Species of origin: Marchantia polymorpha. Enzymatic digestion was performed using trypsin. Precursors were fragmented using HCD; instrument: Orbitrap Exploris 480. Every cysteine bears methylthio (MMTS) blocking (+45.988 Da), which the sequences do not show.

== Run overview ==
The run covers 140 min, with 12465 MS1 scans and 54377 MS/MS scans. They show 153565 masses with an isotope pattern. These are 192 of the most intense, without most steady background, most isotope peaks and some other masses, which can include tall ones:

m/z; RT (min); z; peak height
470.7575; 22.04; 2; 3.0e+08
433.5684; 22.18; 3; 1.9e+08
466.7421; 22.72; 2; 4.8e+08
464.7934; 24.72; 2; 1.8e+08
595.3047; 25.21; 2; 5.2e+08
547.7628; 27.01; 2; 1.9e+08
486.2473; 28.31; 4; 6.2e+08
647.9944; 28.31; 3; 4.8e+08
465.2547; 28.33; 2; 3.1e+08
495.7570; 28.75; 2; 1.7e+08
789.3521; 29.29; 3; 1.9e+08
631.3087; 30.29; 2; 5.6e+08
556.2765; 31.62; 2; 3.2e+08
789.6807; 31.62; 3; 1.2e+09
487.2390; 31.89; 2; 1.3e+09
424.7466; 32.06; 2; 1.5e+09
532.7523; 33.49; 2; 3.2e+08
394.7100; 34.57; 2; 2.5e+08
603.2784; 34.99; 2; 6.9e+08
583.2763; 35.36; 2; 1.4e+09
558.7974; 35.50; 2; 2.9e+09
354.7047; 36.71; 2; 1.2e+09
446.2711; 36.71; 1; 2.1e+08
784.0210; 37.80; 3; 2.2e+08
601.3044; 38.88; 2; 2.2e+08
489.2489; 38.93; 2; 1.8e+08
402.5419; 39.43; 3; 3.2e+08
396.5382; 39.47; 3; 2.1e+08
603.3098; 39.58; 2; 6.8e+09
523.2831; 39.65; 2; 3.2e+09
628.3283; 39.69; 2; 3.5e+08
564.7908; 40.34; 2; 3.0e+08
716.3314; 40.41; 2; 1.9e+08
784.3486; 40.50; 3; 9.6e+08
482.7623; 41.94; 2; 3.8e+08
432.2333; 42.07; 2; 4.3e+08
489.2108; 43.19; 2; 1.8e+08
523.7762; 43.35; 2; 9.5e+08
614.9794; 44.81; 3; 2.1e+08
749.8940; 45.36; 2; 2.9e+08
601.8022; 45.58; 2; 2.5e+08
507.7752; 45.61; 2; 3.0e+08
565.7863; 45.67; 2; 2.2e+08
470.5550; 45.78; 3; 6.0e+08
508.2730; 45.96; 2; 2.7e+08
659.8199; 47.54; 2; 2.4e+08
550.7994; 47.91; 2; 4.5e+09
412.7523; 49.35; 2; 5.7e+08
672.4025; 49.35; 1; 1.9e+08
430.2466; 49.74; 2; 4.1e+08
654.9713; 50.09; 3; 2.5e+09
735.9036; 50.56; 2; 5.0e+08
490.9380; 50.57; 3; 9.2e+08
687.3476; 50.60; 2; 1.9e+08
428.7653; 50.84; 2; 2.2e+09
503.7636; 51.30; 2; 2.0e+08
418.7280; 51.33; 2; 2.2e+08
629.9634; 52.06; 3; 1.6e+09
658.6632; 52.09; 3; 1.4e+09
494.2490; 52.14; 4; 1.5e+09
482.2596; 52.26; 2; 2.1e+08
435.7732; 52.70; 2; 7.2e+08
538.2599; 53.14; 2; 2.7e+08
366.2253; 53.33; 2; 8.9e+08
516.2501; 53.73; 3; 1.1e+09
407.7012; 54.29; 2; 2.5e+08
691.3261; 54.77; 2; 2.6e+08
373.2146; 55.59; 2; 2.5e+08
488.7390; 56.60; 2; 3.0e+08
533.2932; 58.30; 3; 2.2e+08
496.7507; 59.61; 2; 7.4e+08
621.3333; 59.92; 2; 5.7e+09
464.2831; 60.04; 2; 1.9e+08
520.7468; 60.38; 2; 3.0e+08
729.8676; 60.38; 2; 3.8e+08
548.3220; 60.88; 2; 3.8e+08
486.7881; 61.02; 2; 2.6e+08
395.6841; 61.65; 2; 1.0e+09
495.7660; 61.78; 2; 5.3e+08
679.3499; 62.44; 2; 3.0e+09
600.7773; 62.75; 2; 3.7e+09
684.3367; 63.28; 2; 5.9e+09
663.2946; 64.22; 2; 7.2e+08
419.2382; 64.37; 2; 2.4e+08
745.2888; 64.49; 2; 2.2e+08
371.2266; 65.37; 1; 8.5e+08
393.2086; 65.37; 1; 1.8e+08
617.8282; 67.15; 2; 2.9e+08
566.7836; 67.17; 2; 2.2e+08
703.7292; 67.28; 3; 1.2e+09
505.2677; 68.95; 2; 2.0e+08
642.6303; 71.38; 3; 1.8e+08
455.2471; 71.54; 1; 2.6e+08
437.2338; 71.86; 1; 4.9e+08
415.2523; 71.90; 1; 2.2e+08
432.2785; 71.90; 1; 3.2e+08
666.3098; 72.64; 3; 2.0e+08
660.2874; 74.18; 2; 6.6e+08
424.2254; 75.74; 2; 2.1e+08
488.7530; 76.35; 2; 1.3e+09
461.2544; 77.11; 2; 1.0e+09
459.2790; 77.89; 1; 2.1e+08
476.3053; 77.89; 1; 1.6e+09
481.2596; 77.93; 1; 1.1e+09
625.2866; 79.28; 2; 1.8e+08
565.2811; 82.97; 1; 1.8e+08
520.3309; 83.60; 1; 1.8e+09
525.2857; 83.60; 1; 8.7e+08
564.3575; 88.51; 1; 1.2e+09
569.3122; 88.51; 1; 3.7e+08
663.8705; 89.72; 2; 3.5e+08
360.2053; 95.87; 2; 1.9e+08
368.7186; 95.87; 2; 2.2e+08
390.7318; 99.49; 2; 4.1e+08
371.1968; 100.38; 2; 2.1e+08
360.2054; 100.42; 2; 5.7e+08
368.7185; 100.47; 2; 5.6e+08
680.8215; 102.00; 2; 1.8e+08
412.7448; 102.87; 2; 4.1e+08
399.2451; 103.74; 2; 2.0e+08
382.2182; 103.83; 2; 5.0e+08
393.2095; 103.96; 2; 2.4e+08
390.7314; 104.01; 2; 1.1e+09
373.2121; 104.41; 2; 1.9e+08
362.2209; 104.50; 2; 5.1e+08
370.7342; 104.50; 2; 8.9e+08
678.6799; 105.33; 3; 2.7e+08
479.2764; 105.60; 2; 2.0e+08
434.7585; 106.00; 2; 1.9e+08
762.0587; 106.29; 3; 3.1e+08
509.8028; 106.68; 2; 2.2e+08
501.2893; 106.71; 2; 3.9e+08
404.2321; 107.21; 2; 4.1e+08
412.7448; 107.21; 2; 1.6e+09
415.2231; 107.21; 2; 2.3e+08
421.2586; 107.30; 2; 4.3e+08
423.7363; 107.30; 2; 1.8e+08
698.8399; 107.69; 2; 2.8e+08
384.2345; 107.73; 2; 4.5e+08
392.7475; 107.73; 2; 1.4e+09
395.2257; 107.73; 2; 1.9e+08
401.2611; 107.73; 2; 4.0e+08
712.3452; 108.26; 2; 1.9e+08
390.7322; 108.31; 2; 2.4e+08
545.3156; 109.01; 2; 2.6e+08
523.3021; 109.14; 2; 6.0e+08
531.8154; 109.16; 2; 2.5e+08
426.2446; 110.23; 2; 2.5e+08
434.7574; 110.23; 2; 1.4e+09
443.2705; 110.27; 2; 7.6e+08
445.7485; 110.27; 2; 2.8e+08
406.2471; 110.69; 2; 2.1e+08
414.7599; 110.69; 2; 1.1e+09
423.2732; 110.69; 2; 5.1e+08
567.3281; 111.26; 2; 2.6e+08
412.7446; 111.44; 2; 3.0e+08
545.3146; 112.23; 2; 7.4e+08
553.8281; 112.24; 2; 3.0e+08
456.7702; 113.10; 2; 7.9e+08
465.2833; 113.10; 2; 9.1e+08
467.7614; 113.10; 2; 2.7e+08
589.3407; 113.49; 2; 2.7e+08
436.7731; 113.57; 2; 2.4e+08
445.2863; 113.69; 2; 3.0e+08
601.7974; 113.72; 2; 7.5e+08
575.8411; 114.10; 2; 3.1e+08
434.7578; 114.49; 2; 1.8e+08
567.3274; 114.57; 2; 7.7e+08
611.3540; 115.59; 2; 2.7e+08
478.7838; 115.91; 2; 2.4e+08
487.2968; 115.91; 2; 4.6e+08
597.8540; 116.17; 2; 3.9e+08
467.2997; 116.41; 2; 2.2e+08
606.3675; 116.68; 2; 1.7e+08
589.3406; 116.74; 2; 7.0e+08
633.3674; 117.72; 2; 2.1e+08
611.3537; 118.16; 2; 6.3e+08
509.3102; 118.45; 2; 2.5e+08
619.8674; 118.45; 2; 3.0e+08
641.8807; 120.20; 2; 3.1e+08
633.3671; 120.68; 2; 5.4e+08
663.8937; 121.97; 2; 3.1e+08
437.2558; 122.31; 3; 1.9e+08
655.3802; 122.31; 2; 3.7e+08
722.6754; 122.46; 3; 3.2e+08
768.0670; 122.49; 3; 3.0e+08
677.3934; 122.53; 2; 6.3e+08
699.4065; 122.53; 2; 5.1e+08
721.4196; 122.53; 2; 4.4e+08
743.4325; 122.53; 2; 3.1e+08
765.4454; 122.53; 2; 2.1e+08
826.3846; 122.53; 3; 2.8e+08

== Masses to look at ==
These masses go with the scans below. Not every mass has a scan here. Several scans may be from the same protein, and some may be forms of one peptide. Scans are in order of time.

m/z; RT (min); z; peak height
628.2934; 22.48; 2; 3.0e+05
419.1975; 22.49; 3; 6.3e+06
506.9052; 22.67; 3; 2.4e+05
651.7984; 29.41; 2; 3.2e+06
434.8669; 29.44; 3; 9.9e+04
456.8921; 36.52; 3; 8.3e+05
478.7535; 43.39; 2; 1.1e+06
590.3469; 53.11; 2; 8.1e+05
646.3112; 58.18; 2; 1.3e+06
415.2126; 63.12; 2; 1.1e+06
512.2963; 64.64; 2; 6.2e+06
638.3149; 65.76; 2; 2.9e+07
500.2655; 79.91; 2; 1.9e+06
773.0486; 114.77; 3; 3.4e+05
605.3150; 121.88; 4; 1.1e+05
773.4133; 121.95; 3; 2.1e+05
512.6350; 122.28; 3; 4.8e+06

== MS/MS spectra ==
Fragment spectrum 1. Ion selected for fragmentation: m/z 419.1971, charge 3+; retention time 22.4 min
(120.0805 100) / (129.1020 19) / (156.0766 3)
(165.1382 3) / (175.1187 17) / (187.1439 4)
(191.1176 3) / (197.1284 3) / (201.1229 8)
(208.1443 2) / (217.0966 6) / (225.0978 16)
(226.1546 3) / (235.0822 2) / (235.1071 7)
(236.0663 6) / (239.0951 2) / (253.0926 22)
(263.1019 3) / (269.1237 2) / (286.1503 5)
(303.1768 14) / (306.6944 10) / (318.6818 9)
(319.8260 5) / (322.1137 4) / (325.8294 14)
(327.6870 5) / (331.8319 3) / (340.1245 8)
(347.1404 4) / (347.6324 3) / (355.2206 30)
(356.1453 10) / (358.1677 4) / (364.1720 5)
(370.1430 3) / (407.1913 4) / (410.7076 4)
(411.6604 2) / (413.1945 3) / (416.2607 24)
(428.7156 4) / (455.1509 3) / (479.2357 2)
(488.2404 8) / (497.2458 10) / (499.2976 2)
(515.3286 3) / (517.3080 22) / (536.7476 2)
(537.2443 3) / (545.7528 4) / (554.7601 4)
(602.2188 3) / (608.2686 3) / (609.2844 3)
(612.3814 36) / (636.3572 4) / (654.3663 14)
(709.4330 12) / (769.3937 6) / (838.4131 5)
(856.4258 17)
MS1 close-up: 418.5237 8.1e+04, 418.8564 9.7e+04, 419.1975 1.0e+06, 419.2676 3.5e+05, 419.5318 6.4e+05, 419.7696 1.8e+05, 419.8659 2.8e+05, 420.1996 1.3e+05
Assignments:
m/z 175.12: y1 +R
m/z 303.18: y2 +Q
m/z 416.26: y3 +L
m/z 517.31: y4 +T
m/z 654.37: y5 +H
m/z 327.69: y5++
m/z 769.39: y6 +D
m/z 856.43: y7 +S
m/z 428.72: y7++
m/z 497.25: y8++ +H
m/z 331.83: y8+++
m/z 554.76: y9++ +D
m/z 263.10: b2 +FD
m/z 602.22: b5 +HSD
m/z 370.14: b6++ +H
m/z 286.15: y2-NH3
m/z 499.30: y4-H2O
m/z 636.36: y5-H2O
m/z 318.68: y5-H2O++
m/z 838.41: y7-H2O
m/z 488.24: y8-H2O++
m/z 545.75: y9-H2O++
m/z 411.66: b7-H2O++
m/z 235.11: a2
m/z 413.19: prec-H2O+++
m/z 225.10: int(HS)
m/z 253.09: int(DH)
m/z 322.11: int(DHS-H2O)
m/z 340.12: int(DHS)
m/z 455.15: int(DHSD)
m/z 120.08: Imm-F
Peptide candidates:
* FDHSDHTLQR: secure

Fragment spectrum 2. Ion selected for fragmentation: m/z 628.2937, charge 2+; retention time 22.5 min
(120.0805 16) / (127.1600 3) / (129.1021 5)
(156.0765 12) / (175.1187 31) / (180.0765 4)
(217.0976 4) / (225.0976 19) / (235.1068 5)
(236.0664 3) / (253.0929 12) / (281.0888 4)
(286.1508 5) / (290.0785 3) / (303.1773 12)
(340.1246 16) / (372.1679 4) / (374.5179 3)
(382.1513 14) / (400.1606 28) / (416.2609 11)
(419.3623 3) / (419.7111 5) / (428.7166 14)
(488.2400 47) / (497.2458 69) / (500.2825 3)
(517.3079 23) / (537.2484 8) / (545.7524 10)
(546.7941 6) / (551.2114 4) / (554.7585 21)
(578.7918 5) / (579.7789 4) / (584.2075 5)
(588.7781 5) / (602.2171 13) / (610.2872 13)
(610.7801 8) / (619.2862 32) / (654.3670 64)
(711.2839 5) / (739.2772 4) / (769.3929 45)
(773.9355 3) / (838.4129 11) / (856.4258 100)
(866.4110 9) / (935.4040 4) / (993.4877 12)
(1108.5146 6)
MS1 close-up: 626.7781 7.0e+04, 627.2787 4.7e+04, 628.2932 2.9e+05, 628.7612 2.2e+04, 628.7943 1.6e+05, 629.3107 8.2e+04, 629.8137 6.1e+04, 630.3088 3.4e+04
The same neutral mass as scan 1, at another charge and at about the same time. Recurring here: scan 1's y3, y4, y5, y6, y7, y7++, y8++ and y9++.
Assignments:
m/z 175.12: y1 +R
m/z 303.18: y2 +Q
m/z 416.26: y3 +L
m/z 517.31: y4 +T
m/z 654.37: y5 +H
m/z 769.39: y6 +D
m/z 856.43: y7 +S
m/z 428.72: y7++
m/z 993.49: y8 +H
m/z 497.25: y8++
m/z 1108.51: y9 +D
m/z 554.76: y9++
m/z 400.16: b3 +FDH
m/z 602.22: b5 +SD
m/z 739.28: b6 +H
m/z 286.15: y2-NH3
m/z 500.28: y4-NH3
m/z 838.41: y7-H2O
m/z 419.71: y7-H2O++
m/z 488.24: y8-H2O++
m/z 545.75: y9-H2O++
m/z 382.15: b3-H2O
m/z 584.21: b5-H2O
m/z 935.40: b8-H2O
m/z 235.11: a2
m/z 372.17: a3
m/z 711.28: a6
m/z 619.29: prec-H2O++
m/z 225.10: int(HS)
m/z 253.09: int(DH)
m/z 340.12: int(DHS)
m/z 120.08: Imm-F
Peptide candidates:
* FDHSDHTLQR: secure

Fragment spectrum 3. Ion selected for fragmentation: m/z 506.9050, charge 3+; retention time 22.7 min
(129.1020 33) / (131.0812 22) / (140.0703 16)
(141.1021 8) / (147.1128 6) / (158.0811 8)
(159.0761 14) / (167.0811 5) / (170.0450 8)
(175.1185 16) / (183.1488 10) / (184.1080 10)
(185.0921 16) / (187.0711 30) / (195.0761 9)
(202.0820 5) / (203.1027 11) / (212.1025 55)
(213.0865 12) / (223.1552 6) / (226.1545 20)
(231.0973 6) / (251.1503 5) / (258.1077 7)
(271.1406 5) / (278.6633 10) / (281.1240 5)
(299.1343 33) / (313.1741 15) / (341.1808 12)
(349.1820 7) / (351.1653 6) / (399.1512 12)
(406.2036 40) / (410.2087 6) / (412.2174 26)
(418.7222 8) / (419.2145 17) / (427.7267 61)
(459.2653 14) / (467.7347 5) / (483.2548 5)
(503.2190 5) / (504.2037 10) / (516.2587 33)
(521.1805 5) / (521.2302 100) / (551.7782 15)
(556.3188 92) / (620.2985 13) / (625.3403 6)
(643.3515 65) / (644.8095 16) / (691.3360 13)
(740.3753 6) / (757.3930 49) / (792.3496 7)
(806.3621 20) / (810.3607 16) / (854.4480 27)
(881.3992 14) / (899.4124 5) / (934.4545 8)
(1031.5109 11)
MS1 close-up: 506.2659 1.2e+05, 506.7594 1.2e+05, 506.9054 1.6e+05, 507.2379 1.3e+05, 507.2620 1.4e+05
Assignments:
m/z 175.12: y1 +R
m/z 349.18: y3 +SS
m/z 406.20: y4 +G
m/z 521.23: y5 +N[Deamidated]
m/z 620.30: y6 +V
m/z 691.34: y7 +A
m/z 806.36: y8 +D
m/z 934.45: y9 +K
m/z 467.73: y9++
m/z 1031.51: y10 +P
m/z 516.26: y10++
m/z 551.78: y11++ +A
m/z 644.81: y13++ +GE
m/z 231.10: b2 +ET
m/z 899.41: b9
m/z 503.22: y5-H2O
m/z 504.20: y5-NH3
m/z 213.09: b2-H2O
m/z 399.15: b4-H2O
m/z 810.36: b8-H2O
m/z 881.40: b9-H2O
m/z 203.10: a2
m/z 258.11: int(GEA)
m/z 341.18: int(PKD)
m/z 412.22: int(APKD)
Peptide candidates:
* ETGEAPKDAVN[Deamidated]GSSR: secure

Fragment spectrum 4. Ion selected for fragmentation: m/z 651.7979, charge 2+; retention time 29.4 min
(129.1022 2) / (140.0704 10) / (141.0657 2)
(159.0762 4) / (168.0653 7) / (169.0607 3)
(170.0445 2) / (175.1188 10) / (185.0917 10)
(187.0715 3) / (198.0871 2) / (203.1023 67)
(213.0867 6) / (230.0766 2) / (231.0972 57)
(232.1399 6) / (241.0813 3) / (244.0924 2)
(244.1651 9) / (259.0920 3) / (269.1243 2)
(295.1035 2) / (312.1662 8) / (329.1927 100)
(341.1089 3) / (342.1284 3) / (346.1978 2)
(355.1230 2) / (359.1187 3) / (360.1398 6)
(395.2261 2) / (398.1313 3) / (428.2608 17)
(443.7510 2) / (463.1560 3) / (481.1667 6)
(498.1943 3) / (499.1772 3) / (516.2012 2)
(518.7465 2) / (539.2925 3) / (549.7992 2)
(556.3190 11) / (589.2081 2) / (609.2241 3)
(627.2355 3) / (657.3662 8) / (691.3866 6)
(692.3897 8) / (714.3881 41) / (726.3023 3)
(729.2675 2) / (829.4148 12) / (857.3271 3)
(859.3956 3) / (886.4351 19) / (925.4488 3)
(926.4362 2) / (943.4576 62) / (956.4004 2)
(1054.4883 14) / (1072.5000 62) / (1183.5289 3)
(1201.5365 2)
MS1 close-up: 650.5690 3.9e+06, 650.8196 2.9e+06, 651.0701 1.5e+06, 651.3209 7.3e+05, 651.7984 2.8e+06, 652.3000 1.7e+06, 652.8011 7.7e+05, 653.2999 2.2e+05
Assignments:
m/z 175.12: y1 +R
m/z 232.14: y2 +G
m/z 329.19: y3 +P
m/z 428.26: y4 +V
m/z 556.32: y5 +Q
m/z 657.37: y6 +T
m/z 714.39: y7 +G
m/z 829.41: y8 +D
m/z 886.44: y9 +G
m/z 943.46: y10 +G
m/z 1072.50: y11 +E
m/z 1201.54: y12 +E
m/z 231.10: b2 +TE
m/z 360.14: b3 +E
m/z 589.21: b6 +GGD
m/z 312.17: y3-NH3
m/z 539.29: y5-NH3
m/z 925.45: y10-H2O
m/z 926.44: y10-NH3
m/z 1054.49: y11-H2O
m/z 1183.53: y12-H2O
m/z 213.09: b2-H2O
m/z 342.13: b3-H2O
m/z 729.27: b8-H2O
m/z 857.33: b9-H2O
m/z 956.40: b10-H2O
m/z 203.10: a2
m/z 141.07: int(GT-H2O)
m/z 159.08: int(GT)
m/z 169.06: int(EG-H2O)
m/z 187.07: int(EG)
m/z 230.08: int(GGD)
m/z 241.08: int(EE-H2O)
m/z 244.09: int(EGG)
m/z 259.09: int(EE)
m/z 359.12: int(EGGD)
Peptide candidates:
* TEEGGDGTQVPGR: secure

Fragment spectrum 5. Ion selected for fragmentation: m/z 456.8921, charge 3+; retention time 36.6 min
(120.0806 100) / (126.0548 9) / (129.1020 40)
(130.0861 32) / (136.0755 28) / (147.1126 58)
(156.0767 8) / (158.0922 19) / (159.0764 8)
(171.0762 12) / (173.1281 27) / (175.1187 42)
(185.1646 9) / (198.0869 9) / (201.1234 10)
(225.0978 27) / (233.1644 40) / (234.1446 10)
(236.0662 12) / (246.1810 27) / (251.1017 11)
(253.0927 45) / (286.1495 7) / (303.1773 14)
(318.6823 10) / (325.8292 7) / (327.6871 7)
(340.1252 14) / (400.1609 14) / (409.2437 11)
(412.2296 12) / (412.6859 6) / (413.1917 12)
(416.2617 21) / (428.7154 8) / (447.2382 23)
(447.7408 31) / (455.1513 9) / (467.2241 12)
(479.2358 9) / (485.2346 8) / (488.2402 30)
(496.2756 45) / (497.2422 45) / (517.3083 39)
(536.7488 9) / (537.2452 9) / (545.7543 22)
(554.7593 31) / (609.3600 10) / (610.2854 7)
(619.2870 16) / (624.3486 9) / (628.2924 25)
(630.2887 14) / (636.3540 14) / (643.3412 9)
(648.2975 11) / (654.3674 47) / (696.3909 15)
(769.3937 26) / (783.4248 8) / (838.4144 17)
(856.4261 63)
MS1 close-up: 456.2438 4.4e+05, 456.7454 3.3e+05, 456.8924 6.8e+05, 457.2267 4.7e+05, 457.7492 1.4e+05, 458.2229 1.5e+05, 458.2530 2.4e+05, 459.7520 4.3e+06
Relative to scan 2, this peptide measures about 113.08 Da heavier. Recurring here: that scan's y3, y4, y5, y6, y7, y7++, y8++ and y9++.
Assignments:
m/z 175.12: y1 +R
m/z 303.18: y2 +Q
m/z 416.26: y3 +L
m/z 517.31: y4 +T
m/z 654.37: y5 +H
m/z 327.69: y5++
m/z 769.39: y6 +D
m/z 856.43: y7 +S
m/z 428.72: y7++
m/z 497.24: y8++ +H
m/z 554.76: y9++ +D
m/z 628.29: y10++ +F
m/z 158.09: y1-NH3
m/z 286.15: y2-NH3
m/z 636.35: y5-H2O
m/z 318.68: y5-H2O++
m/z 838.41: y7-H2O
m/z 488.24: y8-H2O++
m/z 545.75: y9-H2O++
m/z 619.29: y10-H2O++
m/z 233.16: a2
m/z 225.10: int(HS)
m/z 253.09: int(DH)
m/z 340.13: int(DHS)
m/z 400.16: int(FDH)
m/z 455.15: int(DHSD)
m/z 467.22: int(DHTL)
m/z 120.08: Imm-F
Peptide candidates:
* LFDHSDHTLQR: secure

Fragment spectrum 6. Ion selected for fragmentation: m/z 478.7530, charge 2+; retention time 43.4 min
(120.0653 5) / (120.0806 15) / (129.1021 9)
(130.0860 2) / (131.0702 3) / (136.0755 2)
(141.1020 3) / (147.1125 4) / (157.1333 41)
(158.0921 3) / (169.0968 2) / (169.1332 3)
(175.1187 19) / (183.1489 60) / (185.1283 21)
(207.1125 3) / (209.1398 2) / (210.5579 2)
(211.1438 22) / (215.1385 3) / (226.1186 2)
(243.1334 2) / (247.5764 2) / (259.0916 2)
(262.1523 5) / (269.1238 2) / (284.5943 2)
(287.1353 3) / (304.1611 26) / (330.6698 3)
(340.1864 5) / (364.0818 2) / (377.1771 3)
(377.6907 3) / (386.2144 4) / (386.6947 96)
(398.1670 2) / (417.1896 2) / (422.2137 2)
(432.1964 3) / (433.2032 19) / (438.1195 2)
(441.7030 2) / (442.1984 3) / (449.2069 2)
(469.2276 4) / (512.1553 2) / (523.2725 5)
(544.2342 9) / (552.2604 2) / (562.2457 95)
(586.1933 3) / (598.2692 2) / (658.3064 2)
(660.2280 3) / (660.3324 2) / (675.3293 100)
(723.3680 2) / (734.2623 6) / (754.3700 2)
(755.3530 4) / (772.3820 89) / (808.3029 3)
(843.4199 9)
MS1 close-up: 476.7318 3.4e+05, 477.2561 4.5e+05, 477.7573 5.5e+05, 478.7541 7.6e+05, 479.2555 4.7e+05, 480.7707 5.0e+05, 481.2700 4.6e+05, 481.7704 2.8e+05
Assignments:
m/z 175.12: y1 +R
m/z 304.16: y2 +E
m/z 433.20: y3 +E
m/z 562.25: y4 +E
m/z 675.33: y5 +L
m/z 772.38: y6 +P
m/z 386.69: y6++
m/z 843.42: y7 +A
m/z 422.21: y7++
m/z 185.13: b2 +LA
m/z 158.09: y1-NH3
m/z 287.14: y2-NH3
m/z 544.23: y4-H2O
m/z 658.31: y5-NH3
m/z 754.37: y6-H2O
m/z 755.35: y6-NH3
m/z 377.69: y6-H2O++
m/z 157.13: a2
m/z 141.10: int(AP-CO)
m/z 169.10: int(AP)
m/z 183.15: int(PL-CO)
m/z 211.14: int(PL)
m/z 215.14: int(LE-CO)
m/z 243.13: int(LE)
m/z 259.09: int(EE)
m/z 340.19: int(PLE)
m/z 469.23: int(PLEE)
m/z 598.27: int(PLEEE)
Peptide candidates:
* LAPLEEER: secure

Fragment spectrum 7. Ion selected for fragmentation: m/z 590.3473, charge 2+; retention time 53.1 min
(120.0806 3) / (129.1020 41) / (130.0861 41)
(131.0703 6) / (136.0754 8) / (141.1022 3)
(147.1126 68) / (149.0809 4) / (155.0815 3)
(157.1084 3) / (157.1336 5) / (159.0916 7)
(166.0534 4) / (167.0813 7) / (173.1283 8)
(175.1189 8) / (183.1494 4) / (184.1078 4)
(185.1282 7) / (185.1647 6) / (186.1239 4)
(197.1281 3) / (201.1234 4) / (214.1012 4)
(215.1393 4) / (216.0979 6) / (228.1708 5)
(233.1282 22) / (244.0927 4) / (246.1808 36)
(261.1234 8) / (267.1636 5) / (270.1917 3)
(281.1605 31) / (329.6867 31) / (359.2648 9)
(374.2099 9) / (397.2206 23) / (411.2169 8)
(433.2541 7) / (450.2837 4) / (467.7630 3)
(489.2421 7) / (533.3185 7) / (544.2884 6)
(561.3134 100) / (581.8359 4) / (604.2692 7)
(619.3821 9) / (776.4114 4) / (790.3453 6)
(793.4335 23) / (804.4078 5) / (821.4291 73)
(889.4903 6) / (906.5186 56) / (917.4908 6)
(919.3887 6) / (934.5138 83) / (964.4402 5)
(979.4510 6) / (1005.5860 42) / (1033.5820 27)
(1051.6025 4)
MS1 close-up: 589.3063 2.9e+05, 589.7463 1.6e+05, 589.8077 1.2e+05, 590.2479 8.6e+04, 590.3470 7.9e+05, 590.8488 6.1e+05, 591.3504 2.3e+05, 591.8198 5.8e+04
Assignments:
m/z 147.11: y1 +K
m/z 246.18: y2 +V
m/z 359.26: y3 +L
m/z 619.38: y5 +PY
m/z 270.19: b2 +RL
m/z 433.25: b3 +Y
m/z 561.31: b4 +Q
m/z 281.16: b4++
m/z 329.69: b5++ +P
m/z 821.43: b6 +Y
m/z 411.22: b6++
m/z 934.51: b7 +L
m/z 467.76: b7++
m/z 1033.58: b8 +V
m/z 129.10: y1-H2O
m/z 130.09: y1-NH3
m/z 228.17: y2-H2O
m/z 544.29: b4-NH3
m/z 804.41: b6-NH3
m/z 917.49: b7-NH3
m/z 533.32: a4
m/z 793.43: a6
m/z 906.52: a7
m/z 1005.59: a8
m/z 581.84: prec-NH3++
m/z 233.13: int(PY-CO)
m/z 261.12: int(PY)
m/z 374.21: int(PYL)
m/z 136.08: Imm-Y
Peptide candidates:
* RLYQPYLVK: secure

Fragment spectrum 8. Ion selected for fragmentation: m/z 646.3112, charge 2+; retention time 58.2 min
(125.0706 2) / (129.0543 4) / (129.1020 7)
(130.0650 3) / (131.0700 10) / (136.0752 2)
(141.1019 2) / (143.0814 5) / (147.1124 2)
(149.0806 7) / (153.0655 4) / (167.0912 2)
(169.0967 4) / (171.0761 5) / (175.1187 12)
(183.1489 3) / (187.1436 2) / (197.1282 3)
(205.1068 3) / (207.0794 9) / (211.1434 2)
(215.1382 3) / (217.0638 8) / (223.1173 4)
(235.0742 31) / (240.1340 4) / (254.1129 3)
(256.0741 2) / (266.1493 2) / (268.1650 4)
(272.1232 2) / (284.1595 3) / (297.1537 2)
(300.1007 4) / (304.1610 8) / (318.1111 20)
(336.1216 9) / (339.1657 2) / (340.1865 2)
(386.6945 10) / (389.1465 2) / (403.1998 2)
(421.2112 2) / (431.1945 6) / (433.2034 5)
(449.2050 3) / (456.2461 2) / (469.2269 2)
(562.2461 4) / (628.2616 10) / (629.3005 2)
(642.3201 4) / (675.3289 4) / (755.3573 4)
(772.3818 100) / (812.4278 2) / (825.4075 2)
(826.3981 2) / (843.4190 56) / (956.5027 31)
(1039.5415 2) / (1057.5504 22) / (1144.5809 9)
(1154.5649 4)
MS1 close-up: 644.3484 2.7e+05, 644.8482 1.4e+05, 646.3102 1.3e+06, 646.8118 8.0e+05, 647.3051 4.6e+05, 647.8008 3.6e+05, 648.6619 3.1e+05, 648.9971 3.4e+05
Against scan 6, the neutral mass is about 335.12 Da heavier. Shared peaks include that scan's y1, y2, y3, y4, y5, y6, y6++ and y7.
Assignments:
m/z 175.12: y1 +R
m/z 304.16: y2 +E
m/z 433.20: y3 +E
m/z 562.25: y4 +E
m/z 675.33: y5 +L
m/z 772.38: y6 +P
m/z 386.69: y6++
m/z 843.42: y7 +A
m/z 956.50: y8 +L
m/z 1057.55: y9 +T
m/z 1144.58: y10 +S
m/z 235.07: b2 +M[Oxidation]S
m/z 336.12: b3 +T
m/z 449.21: b4 +L
m/z 755.36: y6-NH3
m/z 825.41: y7-H2O
m/z 826.40: y7-NH3
m/z 1039.54: y9-H2O
m/z 171.08: b2-CH4SO
m/z 217.06: b2-H2O
m/z 272.12: b3-CH4SO
m/z 318.11: b3-H2O
m/z 431.19: b4-H2O
m/z 456.25: b5-CH4SO
m/z 207.08: a2
m/z 421.21: a4
m/z 141.10: int(AP-CO)
m/z 169.10: int(AP)
m/z 183.15: int(PL-CO)
m/z 187.14: int(TL-CO)
m/z 197.13: int(TL-H2O)
m/z 211.14: int(PL)
m/z 215.14: int(TL)
m/z 340.19: int(PLE)
m/z 469.23: int(PLEE)
Peptide candidates:
* M[Oxidation]STLAPLEEER: secure

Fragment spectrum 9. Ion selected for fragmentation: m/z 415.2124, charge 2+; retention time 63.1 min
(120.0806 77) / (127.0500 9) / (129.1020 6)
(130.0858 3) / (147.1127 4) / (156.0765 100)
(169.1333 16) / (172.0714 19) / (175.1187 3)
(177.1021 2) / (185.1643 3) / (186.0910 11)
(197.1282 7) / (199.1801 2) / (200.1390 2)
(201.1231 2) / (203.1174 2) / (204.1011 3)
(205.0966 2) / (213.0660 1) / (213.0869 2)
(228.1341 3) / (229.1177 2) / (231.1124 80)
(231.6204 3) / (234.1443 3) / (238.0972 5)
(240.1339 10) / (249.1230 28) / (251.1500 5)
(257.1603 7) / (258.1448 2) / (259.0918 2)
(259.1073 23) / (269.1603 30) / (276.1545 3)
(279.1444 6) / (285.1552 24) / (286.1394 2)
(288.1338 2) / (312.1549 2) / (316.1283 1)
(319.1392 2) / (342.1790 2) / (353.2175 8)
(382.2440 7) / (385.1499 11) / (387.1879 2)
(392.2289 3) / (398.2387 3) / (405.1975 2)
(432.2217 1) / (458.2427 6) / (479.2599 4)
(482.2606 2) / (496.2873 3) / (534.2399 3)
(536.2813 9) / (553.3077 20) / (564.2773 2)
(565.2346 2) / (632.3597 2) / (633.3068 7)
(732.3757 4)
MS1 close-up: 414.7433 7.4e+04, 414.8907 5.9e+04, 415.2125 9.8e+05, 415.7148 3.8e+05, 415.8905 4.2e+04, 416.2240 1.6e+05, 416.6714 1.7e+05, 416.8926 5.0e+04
Assignments:
m/z 156.08: y1 +H
m/z 269.16: y2 +I
m/z 382.24: y3 +I
m/z 496.29: y4 +N
m/z 553.31: y5 +G
m/z 251.15: y2-H2O
m/z 479.26: y4-NH3
m/z 240.13: y4-NH3++
m/z 536.28: y5-NH3
m/z 342.18: y6-NH3++
m/z 259.11: b2-H2O
m/z 316.13: b3-H2O
m/z 249.12: a2
m/z 172.07: int(GN)
m/z 177.10: int(FG-CO)
m/z 200.14: int(NI-CO)
m/z 205.10: int(FG)
m/z 228.13: int(NI)
m/z 285.16: int(GNI)
m/z 319.14: int(FGN)
m/z 398.24: int(GNII)
m/z 432.22: int(FGNI)
m/z 120.08: Imm-F
Peptide candidates:
* EFGNIIH: secure

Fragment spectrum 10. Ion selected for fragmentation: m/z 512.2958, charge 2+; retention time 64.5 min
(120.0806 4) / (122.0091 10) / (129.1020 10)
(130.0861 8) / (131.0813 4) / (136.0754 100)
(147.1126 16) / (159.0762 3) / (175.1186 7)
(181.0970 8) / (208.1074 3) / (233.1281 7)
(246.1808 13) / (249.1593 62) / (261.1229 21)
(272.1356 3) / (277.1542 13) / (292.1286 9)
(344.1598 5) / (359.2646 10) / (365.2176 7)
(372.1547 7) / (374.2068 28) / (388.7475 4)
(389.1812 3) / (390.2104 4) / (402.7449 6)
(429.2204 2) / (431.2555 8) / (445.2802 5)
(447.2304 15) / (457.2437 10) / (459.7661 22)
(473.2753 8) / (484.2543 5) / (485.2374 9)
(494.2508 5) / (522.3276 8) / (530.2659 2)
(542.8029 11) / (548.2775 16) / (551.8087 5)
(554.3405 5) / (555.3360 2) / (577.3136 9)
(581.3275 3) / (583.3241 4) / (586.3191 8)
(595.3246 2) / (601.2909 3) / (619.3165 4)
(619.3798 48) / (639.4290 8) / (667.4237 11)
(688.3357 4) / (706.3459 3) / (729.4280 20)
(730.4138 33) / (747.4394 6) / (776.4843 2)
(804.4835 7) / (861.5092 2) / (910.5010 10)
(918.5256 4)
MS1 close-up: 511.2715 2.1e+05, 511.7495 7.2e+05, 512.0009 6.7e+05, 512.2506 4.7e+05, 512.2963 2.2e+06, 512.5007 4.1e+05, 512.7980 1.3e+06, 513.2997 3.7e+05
Compared with scan 7, this peptide measures about 156.10 Da lighter. Shared peaks include that scan's y1, y2, y3 and y5. Moved by the same mass: scan 7's b3 to 277.15 (b2 here).
Assignments:
m/z 147.11: y1 +K
m/z 246.18: y2 +V
m/z 359.26: y3 +L
m/z 522.33: y4 +Y
m/z 619.38: y5 +P
m/z 747.44: y6 +Q
m/z 910.50: y7 +Y
m/z 277.15: b2 +LY
m/z 129.10: y1-H2O
m/z 130.09: y1-NH3
m/z 730.41: y6-NH3
m/z 484.25: b4-H2O
m/z 485.24: b4-NH3
m/z 249.16: a2
m/z 233.13: int(PY-CO)
m/z 261.12: int(PY)
m/z 292.13: int(YQ)
m/z 374.21: int(PYL)
m/z 389.18: int(YQP)
m/z 473.28: int(PYLV)
m/z 136.08: Imm-Y
Peptide candidates:
* LYQPYLVK: secure
Probable co-eluting peptide: RVLGQLHGGPSSCSATGTNR, 4+, precursor 511.75. Ions: y1 175.12, y3 390.21, y4 447.23, y5 548.28, b5 554.34, y6 619.32, b6 667.42, y7 706.35, b7 804.48, b8 861.51, b9 918.53

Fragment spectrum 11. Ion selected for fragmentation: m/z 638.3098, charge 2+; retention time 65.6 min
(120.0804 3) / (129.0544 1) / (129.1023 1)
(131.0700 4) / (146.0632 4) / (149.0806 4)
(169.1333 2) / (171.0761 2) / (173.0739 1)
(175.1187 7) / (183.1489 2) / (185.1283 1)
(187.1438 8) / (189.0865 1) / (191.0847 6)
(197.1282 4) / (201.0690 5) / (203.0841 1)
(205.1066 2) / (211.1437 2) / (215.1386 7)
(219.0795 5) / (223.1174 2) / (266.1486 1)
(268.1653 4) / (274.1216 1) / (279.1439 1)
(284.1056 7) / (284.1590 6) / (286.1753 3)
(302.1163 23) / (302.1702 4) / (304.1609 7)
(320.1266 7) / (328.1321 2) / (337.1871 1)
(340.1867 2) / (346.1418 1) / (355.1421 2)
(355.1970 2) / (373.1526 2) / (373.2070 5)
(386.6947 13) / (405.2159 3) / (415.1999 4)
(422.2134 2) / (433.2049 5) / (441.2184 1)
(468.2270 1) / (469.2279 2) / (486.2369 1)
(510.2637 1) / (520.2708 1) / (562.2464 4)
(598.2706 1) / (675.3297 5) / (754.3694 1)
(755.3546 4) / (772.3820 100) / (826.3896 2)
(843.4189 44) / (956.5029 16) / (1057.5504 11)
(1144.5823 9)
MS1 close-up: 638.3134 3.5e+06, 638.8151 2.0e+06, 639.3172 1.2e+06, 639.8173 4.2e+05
Relative to scan 8, this peptide measures about 16.00 Da lighter. Recurring here: that scan's y2, y4, y5, y6, y6++, y8, y9 and y10. Shifted by that mass: scan 8's b3 to 320.13.
Assignments:
m/z 175.12: y1 +R
m/z 304.16: y2 +E
m/z 562.25: y4 +EE
m/z 675.33: y5 +L
m/z 772.38: y6 +P
m/z 386.69: y6++
m/z 422.21: y7++ +A
m/z 956.50: y8 +L
m/z 1057.55: y9 +T
m/z 1144.58: y10 +S
m/z 219.08: b2 +MS
m/z 320.13: b3 +T
m/z 843.42: b8
m/z 754.37: y6-H2O
m/z 755.35: y6-NH3
m/z 826.39: y7-NH3
m/z 520.27: y9-H2O++
m/z 201.07: b2-H2O
m/z 302.12: b3-H2O
m/z 415.20: b4-H2O
m/z 486.24: b5-H2O
m/z 191.08: a2
m/z 171.08: int(ST-H2O)
m/z 183.15: int(PL-CO)
m/z 185.13: int(LA)
m/z 187.14: int(TL-CO)
m/z 189.09: int(ST)
m/z 197.13: int(TL-H2O)
m/z 211.14: int(PL)
m/z 215.14: int(TL)
m/z 268.17: int(TLA-H2O)
m/z 284.16: int(STL-H2O)
m/z 286.18: int(TLA)
m/z 302.17: int(STL)
m/z 340.19: int(PLE)
m/z 373.21: int(STLA)
m/z 469.23: int(PLEE)
m/z 598.27: int(PLEEE)
Peptide candidates:
* MSTLAPLEEER: probable

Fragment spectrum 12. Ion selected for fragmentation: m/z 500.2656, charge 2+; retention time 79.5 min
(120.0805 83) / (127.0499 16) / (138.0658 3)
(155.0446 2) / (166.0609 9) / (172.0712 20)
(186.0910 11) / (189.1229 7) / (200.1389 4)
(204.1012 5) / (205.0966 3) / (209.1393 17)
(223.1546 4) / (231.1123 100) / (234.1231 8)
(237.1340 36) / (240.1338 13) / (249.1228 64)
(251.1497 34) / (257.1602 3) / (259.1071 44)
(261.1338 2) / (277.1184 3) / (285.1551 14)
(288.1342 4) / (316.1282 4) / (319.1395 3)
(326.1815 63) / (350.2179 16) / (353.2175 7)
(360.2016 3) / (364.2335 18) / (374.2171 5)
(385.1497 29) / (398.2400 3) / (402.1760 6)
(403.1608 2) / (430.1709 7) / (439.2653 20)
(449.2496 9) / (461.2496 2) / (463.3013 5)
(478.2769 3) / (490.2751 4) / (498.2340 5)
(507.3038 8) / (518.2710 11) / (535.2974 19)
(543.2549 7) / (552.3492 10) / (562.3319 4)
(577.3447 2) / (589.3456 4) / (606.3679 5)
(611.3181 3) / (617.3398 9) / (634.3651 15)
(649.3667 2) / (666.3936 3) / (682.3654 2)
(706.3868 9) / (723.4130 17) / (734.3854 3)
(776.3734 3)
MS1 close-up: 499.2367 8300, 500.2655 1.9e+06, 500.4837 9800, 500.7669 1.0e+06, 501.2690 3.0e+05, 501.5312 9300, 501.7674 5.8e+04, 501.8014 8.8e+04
Against scan 9, the neutral mass is about 170.11 Da heavier. Moved by the same mass: that scan's y1 to 326.18 (y3 here), y2 to 439.27 (y4 here), y3 to 552.35 (y5 here), y4 to 666.39 (y6 here), y5 to 723.41 (y7 here).
Assignments:
m/z 189.12: y2 +VA
m/z 326.18: y3 +H
m/z 439.27: y4 +I
m/z 552.35: y5 +I
m/z 666.39: y6 +N
m/z 723.41: y7 +G
m/z 277.12: b2 +EF
m/z 649.37: y6-NH3
m/z 706.39: y7-NH3
m/z 259.11: b2-H2O
m/z 316.13: b3-H2O
m/z 430.17: b4-H2O
m/z 543.25: b5-H2O
m/z 249.12: a2
m/z 285.16: int(GNI)
m/z 319.14: int(FGN)
m/z 350.22: int(IHV)
m/z 364.23: int(IIH)
m/z 398.24: int(GNII)
m/z 463.30: int(IIHV)
m/z 478.28: int(NIIH)
m/z 120.08: Imm-F
Peptide candidates:
* EFGNIIHVA: secure

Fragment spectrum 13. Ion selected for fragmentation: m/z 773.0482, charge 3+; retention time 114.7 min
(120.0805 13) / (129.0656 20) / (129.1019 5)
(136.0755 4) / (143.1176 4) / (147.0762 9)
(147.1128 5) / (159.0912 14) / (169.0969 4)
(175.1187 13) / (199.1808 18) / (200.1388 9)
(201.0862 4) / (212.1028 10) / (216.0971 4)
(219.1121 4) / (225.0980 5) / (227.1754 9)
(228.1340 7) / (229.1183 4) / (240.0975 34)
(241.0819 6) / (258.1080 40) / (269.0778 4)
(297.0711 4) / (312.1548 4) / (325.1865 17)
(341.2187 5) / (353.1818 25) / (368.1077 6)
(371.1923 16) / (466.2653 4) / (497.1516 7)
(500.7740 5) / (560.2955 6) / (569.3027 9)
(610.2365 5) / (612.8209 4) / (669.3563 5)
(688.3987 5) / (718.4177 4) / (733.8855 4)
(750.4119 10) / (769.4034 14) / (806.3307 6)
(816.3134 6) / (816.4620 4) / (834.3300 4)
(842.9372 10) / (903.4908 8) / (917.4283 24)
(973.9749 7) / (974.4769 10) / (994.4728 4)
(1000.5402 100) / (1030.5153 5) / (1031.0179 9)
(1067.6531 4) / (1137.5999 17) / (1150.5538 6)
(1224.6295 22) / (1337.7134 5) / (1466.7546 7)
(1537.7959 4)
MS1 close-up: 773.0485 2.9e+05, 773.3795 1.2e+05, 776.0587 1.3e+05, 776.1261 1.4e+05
Assignments:
m/z 175.12: y1 +R
m/z 688.40: y6
m/z 816.46: y7 +Q
m/z 903.49: y8 +S
m/z 1000.54: y9 +P
m/z 500.77: y9++
m/z 1137.60: y10 +H
m/z 569.30: y10++
m/z 1224.63: y11 +S
m/z 612.82: y11++
m/z 1337.71: y12 +L
m/z 669.36: y12++
m/z 1466.75: y13 +E
m/z 733.89: y13++
m/z 1537.80: y14 +A
m/z 769.40: y14++
m/z 842.94: y15++ +F
m/z 917.43: y16++ +C
m/z 973.97: y17++ +I
m/z 1030.52: y18++ +L
m/z 258.11: b2 +EQ
m/z 371.19: b3 +L
m/z 560.30: y10-H2O++
m/z 240.10: b2-H2O
m/z 241.08: b2-NH3
m/z 353.18: b3-H2O
m/z 466.27: b4-H2O
m/z 199.18: int(LI-CO)
m/z 201.09: int(AE)
m/z 216.10: int(SQ)
m/z 219.11: int(FA)
m/z 225.10: int(SH)
m/z 227.18: int(LI)
m/z 269.08: int(CF-CO)
m/z 297.07: int(CF)
m/z 368.11: int(CFA)
m/z 497.15: int(CFAE)
m/z 120.08: Imm-F
m/z 974.48: y17++ iso1
m/z 1031.02: y18++ iso1
Peptide candidates:
* EQLICFAELSHPSQSELALR: secure

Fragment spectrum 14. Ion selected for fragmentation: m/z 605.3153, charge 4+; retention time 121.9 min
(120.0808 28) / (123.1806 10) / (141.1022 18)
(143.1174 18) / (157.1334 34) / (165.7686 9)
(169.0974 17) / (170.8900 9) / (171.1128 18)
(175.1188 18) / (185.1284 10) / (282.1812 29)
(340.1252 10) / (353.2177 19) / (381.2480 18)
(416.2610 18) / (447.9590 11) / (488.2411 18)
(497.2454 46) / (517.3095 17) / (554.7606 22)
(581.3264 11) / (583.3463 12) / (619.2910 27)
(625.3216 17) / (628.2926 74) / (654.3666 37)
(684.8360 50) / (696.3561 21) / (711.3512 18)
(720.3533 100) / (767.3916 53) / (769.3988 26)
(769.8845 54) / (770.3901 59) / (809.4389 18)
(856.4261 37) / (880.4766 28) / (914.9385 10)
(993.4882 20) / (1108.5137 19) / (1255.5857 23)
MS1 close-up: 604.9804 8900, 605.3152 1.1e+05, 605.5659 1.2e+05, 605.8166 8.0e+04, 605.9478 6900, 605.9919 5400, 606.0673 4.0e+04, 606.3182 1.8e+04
Relative to scan 5, this peptide measures about 1049.58 Da heavier. Shared peaks include that scan's y3, y4, y5, y6, y7, y8++, y9++ and y10++.
Assignments:
m/z 175.12: y1 +R
m/z 416.26: y3 +LQ
m/z 517.31: y4 +T
m/z 654.37: y5 +H
m/z 769.40: y6 +D
m/z 856.43: y7 +S
m/z 993.49: y8 +H
m/z 497.25: y8++
m/z 1108.51: y9 +D
m/z 554.76: y9++
m/z 1255.59: y10 +F
m/z 628.29: y10++
m/z 684.84: y11++ +L
m/z 720.35: y12++ +A
m/z 769.88: y13++ +V
m/z 169.10: b2 +AP
m/z 282.18: b3 +L
m/z 353.22: b4 +A
m/z 581.33: b6 +VE
m/z 696.36: b7 +D
m/z 767.39: b8 +A
m/z 880.48: b9 +L
m/z 488.24: y8-H2O++
m/z 619.29: y10-H2O++
m/z 711.35: y12-H2O++
m/z 141.10: a2
m/z 143.12: int(AV-CO)
m/z 157.13: int(LA-CO)
m/z 171.11: int(AV)
m/z 185.13: int(LA)
m/z 340.13: int(DHS)
m/z 381.25: int(PLAV)
m/z 625.32: int(PLAVED)
m/z 120.08: Imm-F
m/z 770.39: y13++ iso1
Peptide candidates:
* APLAVEDALVALFDHSDHTLQR: probable

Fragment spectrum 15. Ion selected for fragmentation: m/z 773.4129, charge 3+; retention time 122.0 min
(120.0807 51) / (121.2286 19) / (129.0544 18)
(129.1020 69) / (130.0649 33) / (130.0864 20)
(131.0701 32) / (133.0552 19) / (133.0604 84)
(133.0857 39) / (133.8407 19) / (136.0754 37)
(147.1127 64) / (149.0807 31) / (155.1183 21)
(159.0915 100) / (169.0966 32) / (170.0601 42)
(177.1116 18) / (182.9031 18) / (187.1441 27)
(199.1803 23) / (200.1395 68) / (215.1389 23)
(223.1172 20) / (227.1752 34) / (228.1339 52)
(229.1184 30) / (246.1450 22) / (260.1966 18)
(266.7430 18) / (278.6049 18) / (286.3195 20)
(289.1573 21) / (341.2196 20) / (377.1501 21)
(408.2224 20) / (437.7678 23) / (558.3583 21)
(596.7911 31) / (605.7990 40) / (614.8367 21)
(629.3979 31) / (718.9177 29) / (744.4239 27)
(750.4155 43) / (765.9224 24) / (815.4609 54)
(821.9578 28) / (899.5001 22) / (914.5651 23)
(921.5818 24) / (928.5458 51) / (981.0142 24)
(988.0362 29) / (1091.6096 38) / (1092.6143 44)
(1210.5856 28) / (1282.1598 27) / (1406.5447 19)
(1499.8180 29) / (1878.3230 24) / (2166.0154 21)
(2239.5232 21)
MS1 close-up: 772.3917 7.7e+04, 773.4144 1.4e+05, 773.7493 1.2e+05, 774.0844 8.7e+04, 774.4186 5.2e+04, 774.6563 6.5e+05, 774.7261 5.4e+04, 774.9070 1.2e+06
Assignments:
m/z 147.11: y1 +K
m/z 260.20: y2 +L
m/z 558.36: y6
m/z 629.40: y7 +A
m/z 744.42: y8 +N[Deamidated]
m/z 815.46: y9 +A
m/z 928.55: y10 +L
m/z 1091.61: y11 +Y
m/z 614.84: y12++ +H
m/z 821.96: y16++
m/z 129.10: y1-H2O
m/z 130.09: y1-NH3
m/z 228.13: int(AVG)
m/z 377.15: int(GTM[Oxidation]A)
m/z 136.08: Imm-Y
m/z 159.09: Imm-W
m/z 1092.61: y11 iso1
Peptide candidates:
* WGTM[Oxidation]AILTSLHYLAN[Deamidated]AVGAALK: probable

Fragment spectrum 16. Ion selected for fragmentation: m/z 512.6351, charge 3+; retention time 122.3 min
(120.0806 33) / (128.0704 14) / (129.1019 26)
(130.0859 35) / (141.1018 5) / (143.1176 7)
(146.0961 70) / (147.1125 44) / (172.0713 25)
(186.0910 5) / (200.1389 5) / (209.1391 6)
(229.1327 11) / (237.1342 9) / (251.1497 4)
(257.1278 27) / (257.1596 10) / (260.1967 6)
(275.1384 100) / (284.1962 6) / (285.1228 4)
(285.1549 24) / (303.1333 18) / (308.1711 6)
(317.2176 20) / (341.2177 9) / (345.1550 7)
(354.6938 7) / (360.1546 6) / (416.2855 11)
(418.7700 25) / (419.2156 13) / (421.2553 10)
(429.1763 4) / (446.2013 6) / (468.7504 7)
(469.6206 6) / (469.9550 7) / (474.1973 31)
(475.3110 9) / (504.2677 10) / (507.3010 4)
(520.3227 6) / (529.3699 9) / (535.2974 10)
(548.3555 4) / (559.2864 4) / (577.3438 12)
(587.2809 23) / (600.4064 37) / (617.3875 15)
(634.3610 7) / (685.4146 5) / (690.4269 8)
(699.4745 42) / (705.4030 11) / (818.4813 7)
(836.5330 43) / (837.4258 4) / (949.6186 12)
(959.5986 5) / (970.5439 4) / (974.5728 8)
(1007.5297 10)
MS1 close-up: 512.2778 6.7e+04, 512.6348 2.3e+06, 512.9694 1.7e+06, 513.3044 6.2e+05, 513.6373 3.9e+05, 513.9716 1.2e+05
Assignments:
m/z 147.11: y1 +K
m/z 260.20: y2 +I
m/z 317.22: y3 +G
m/z 416.29: y4 +V
m/z 529.37: y5 +L
m/z 600.41: y6 +A
m/z 699.47: y7 +V
m/z 836.53: y8 +H
m/z 418.77: y8++
m/z 949.62: y9 +I
m/z 475.31: y9++
m/z 617.39: y12++ +GNI
m/z 303.13: b2 +[Delta:H(2)C(2)]-EF
m/z 360.15: b3 +G
m/z 474.20: b4 +N
m/z 587.28: b5 +I
m/z 837.43: b7 +IH
m/z 419.22: b7++
m/z 468.75: b8++ +V
m/z 1007.53: b9 +A
m/z 504.27: b9++
m/z 129.10: y1-H2O
m/z 130.09: y1-NH3
m/z 285.12: b2-H2O
m/z 128.07: a1
m/z 275.14: a2
m/z 446.20: a4
m/z 559.29: a5
m/z 172.07: int(GN)
m/z 209.14: int(HV-CO)
m/z 237.13: int(HV)
m/z 251.15: int(IH)
m/z 284.20: int(VAL)
m/z 285.15: int(GNI)
m/z 308.17: int(HVA)
m/z 341.22: int(NII)
m/z 421.26: int(IHVA)
m/z 120.08: Imm-F
Peptide candidates:
* [Delta:H(2)C(2)]-EFGNIIHVALVGIK: probable

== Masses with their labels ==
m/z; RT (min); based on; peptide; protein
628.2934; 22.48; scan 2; FDHSDHTLQR; Uncharacterized protein (A0A176WL04)
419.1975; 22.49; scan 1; FDHSDHTLQR; Uncharacterized protein (A0A176WL04)
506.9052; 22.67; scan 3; ETGEAPKDAVN[Deamidated]GSSR; Uncharacterized protein (A0A176WL04)
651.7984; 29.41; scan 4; TEEGGDGTQVPGR; Uncharacterized protein (A0A176WL04)
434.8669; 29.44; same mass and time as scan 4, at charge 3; TEEGGDGTQVPGR; Uncharacterized protein (A0A176WL04)
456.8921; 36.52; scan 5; LFDHSDHTLQR; Uncharacterized protein (A0A176WL04)
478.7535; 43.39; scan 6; LAPLEEER; Uncharacterized protein (A0A176WL04)
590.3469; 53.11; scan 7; RLYQPYLVK; Uncharacterized protein (A0A176WL04)
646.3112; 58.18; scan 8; M[Oxidation]STLAPLEEER; Uncharacterized protein (A0A176WL04)
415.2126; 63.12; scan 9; EFGNIIH; Uncharacterized protein (A0A176WL04)
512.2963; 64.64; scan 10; LYQPYLVK; Uncharacterized protein (A0A176WL04)
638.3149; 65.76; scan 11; MSTLAPLEEER; Uncharacterized protein (A0A176WL04)
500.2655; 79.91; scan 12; EFGNIIHVA; Uncharacterized protein (A0A176WL04)
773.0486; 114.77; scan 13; EQLICFAELSHPSQSELALR; Uncharacterized protein (A0A176WL04)
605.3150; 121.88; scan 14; APLAVEDALVALFDHSDHTLQR; Uncharacterized protein (A0A176WL04)
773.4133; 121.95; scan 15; WGTM[Oxidation]AILTSLHYLAN[Deamidated]AVGAALK; Uncharacterized protein (A0A176WL04)
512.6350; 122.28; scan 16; [Delta:H(2)C(2)]-EFGNIIHVALVGIK; Uncharacterized protein (A0A176WL04)

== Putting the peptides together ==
- Scans 1, 2, 3, 4, 5, 6, 7, 8, 9, 10, 11, 12, 13, 14, 15 and 16: 14 peptides of Uncharacterized protein (AXG93_399s1250, A0A176WL04). These scans cover residues 973-992, 1020-1032, 1047-1068, 1077-1085, 1115-1125 and 1131-1181 of its 2243 residues.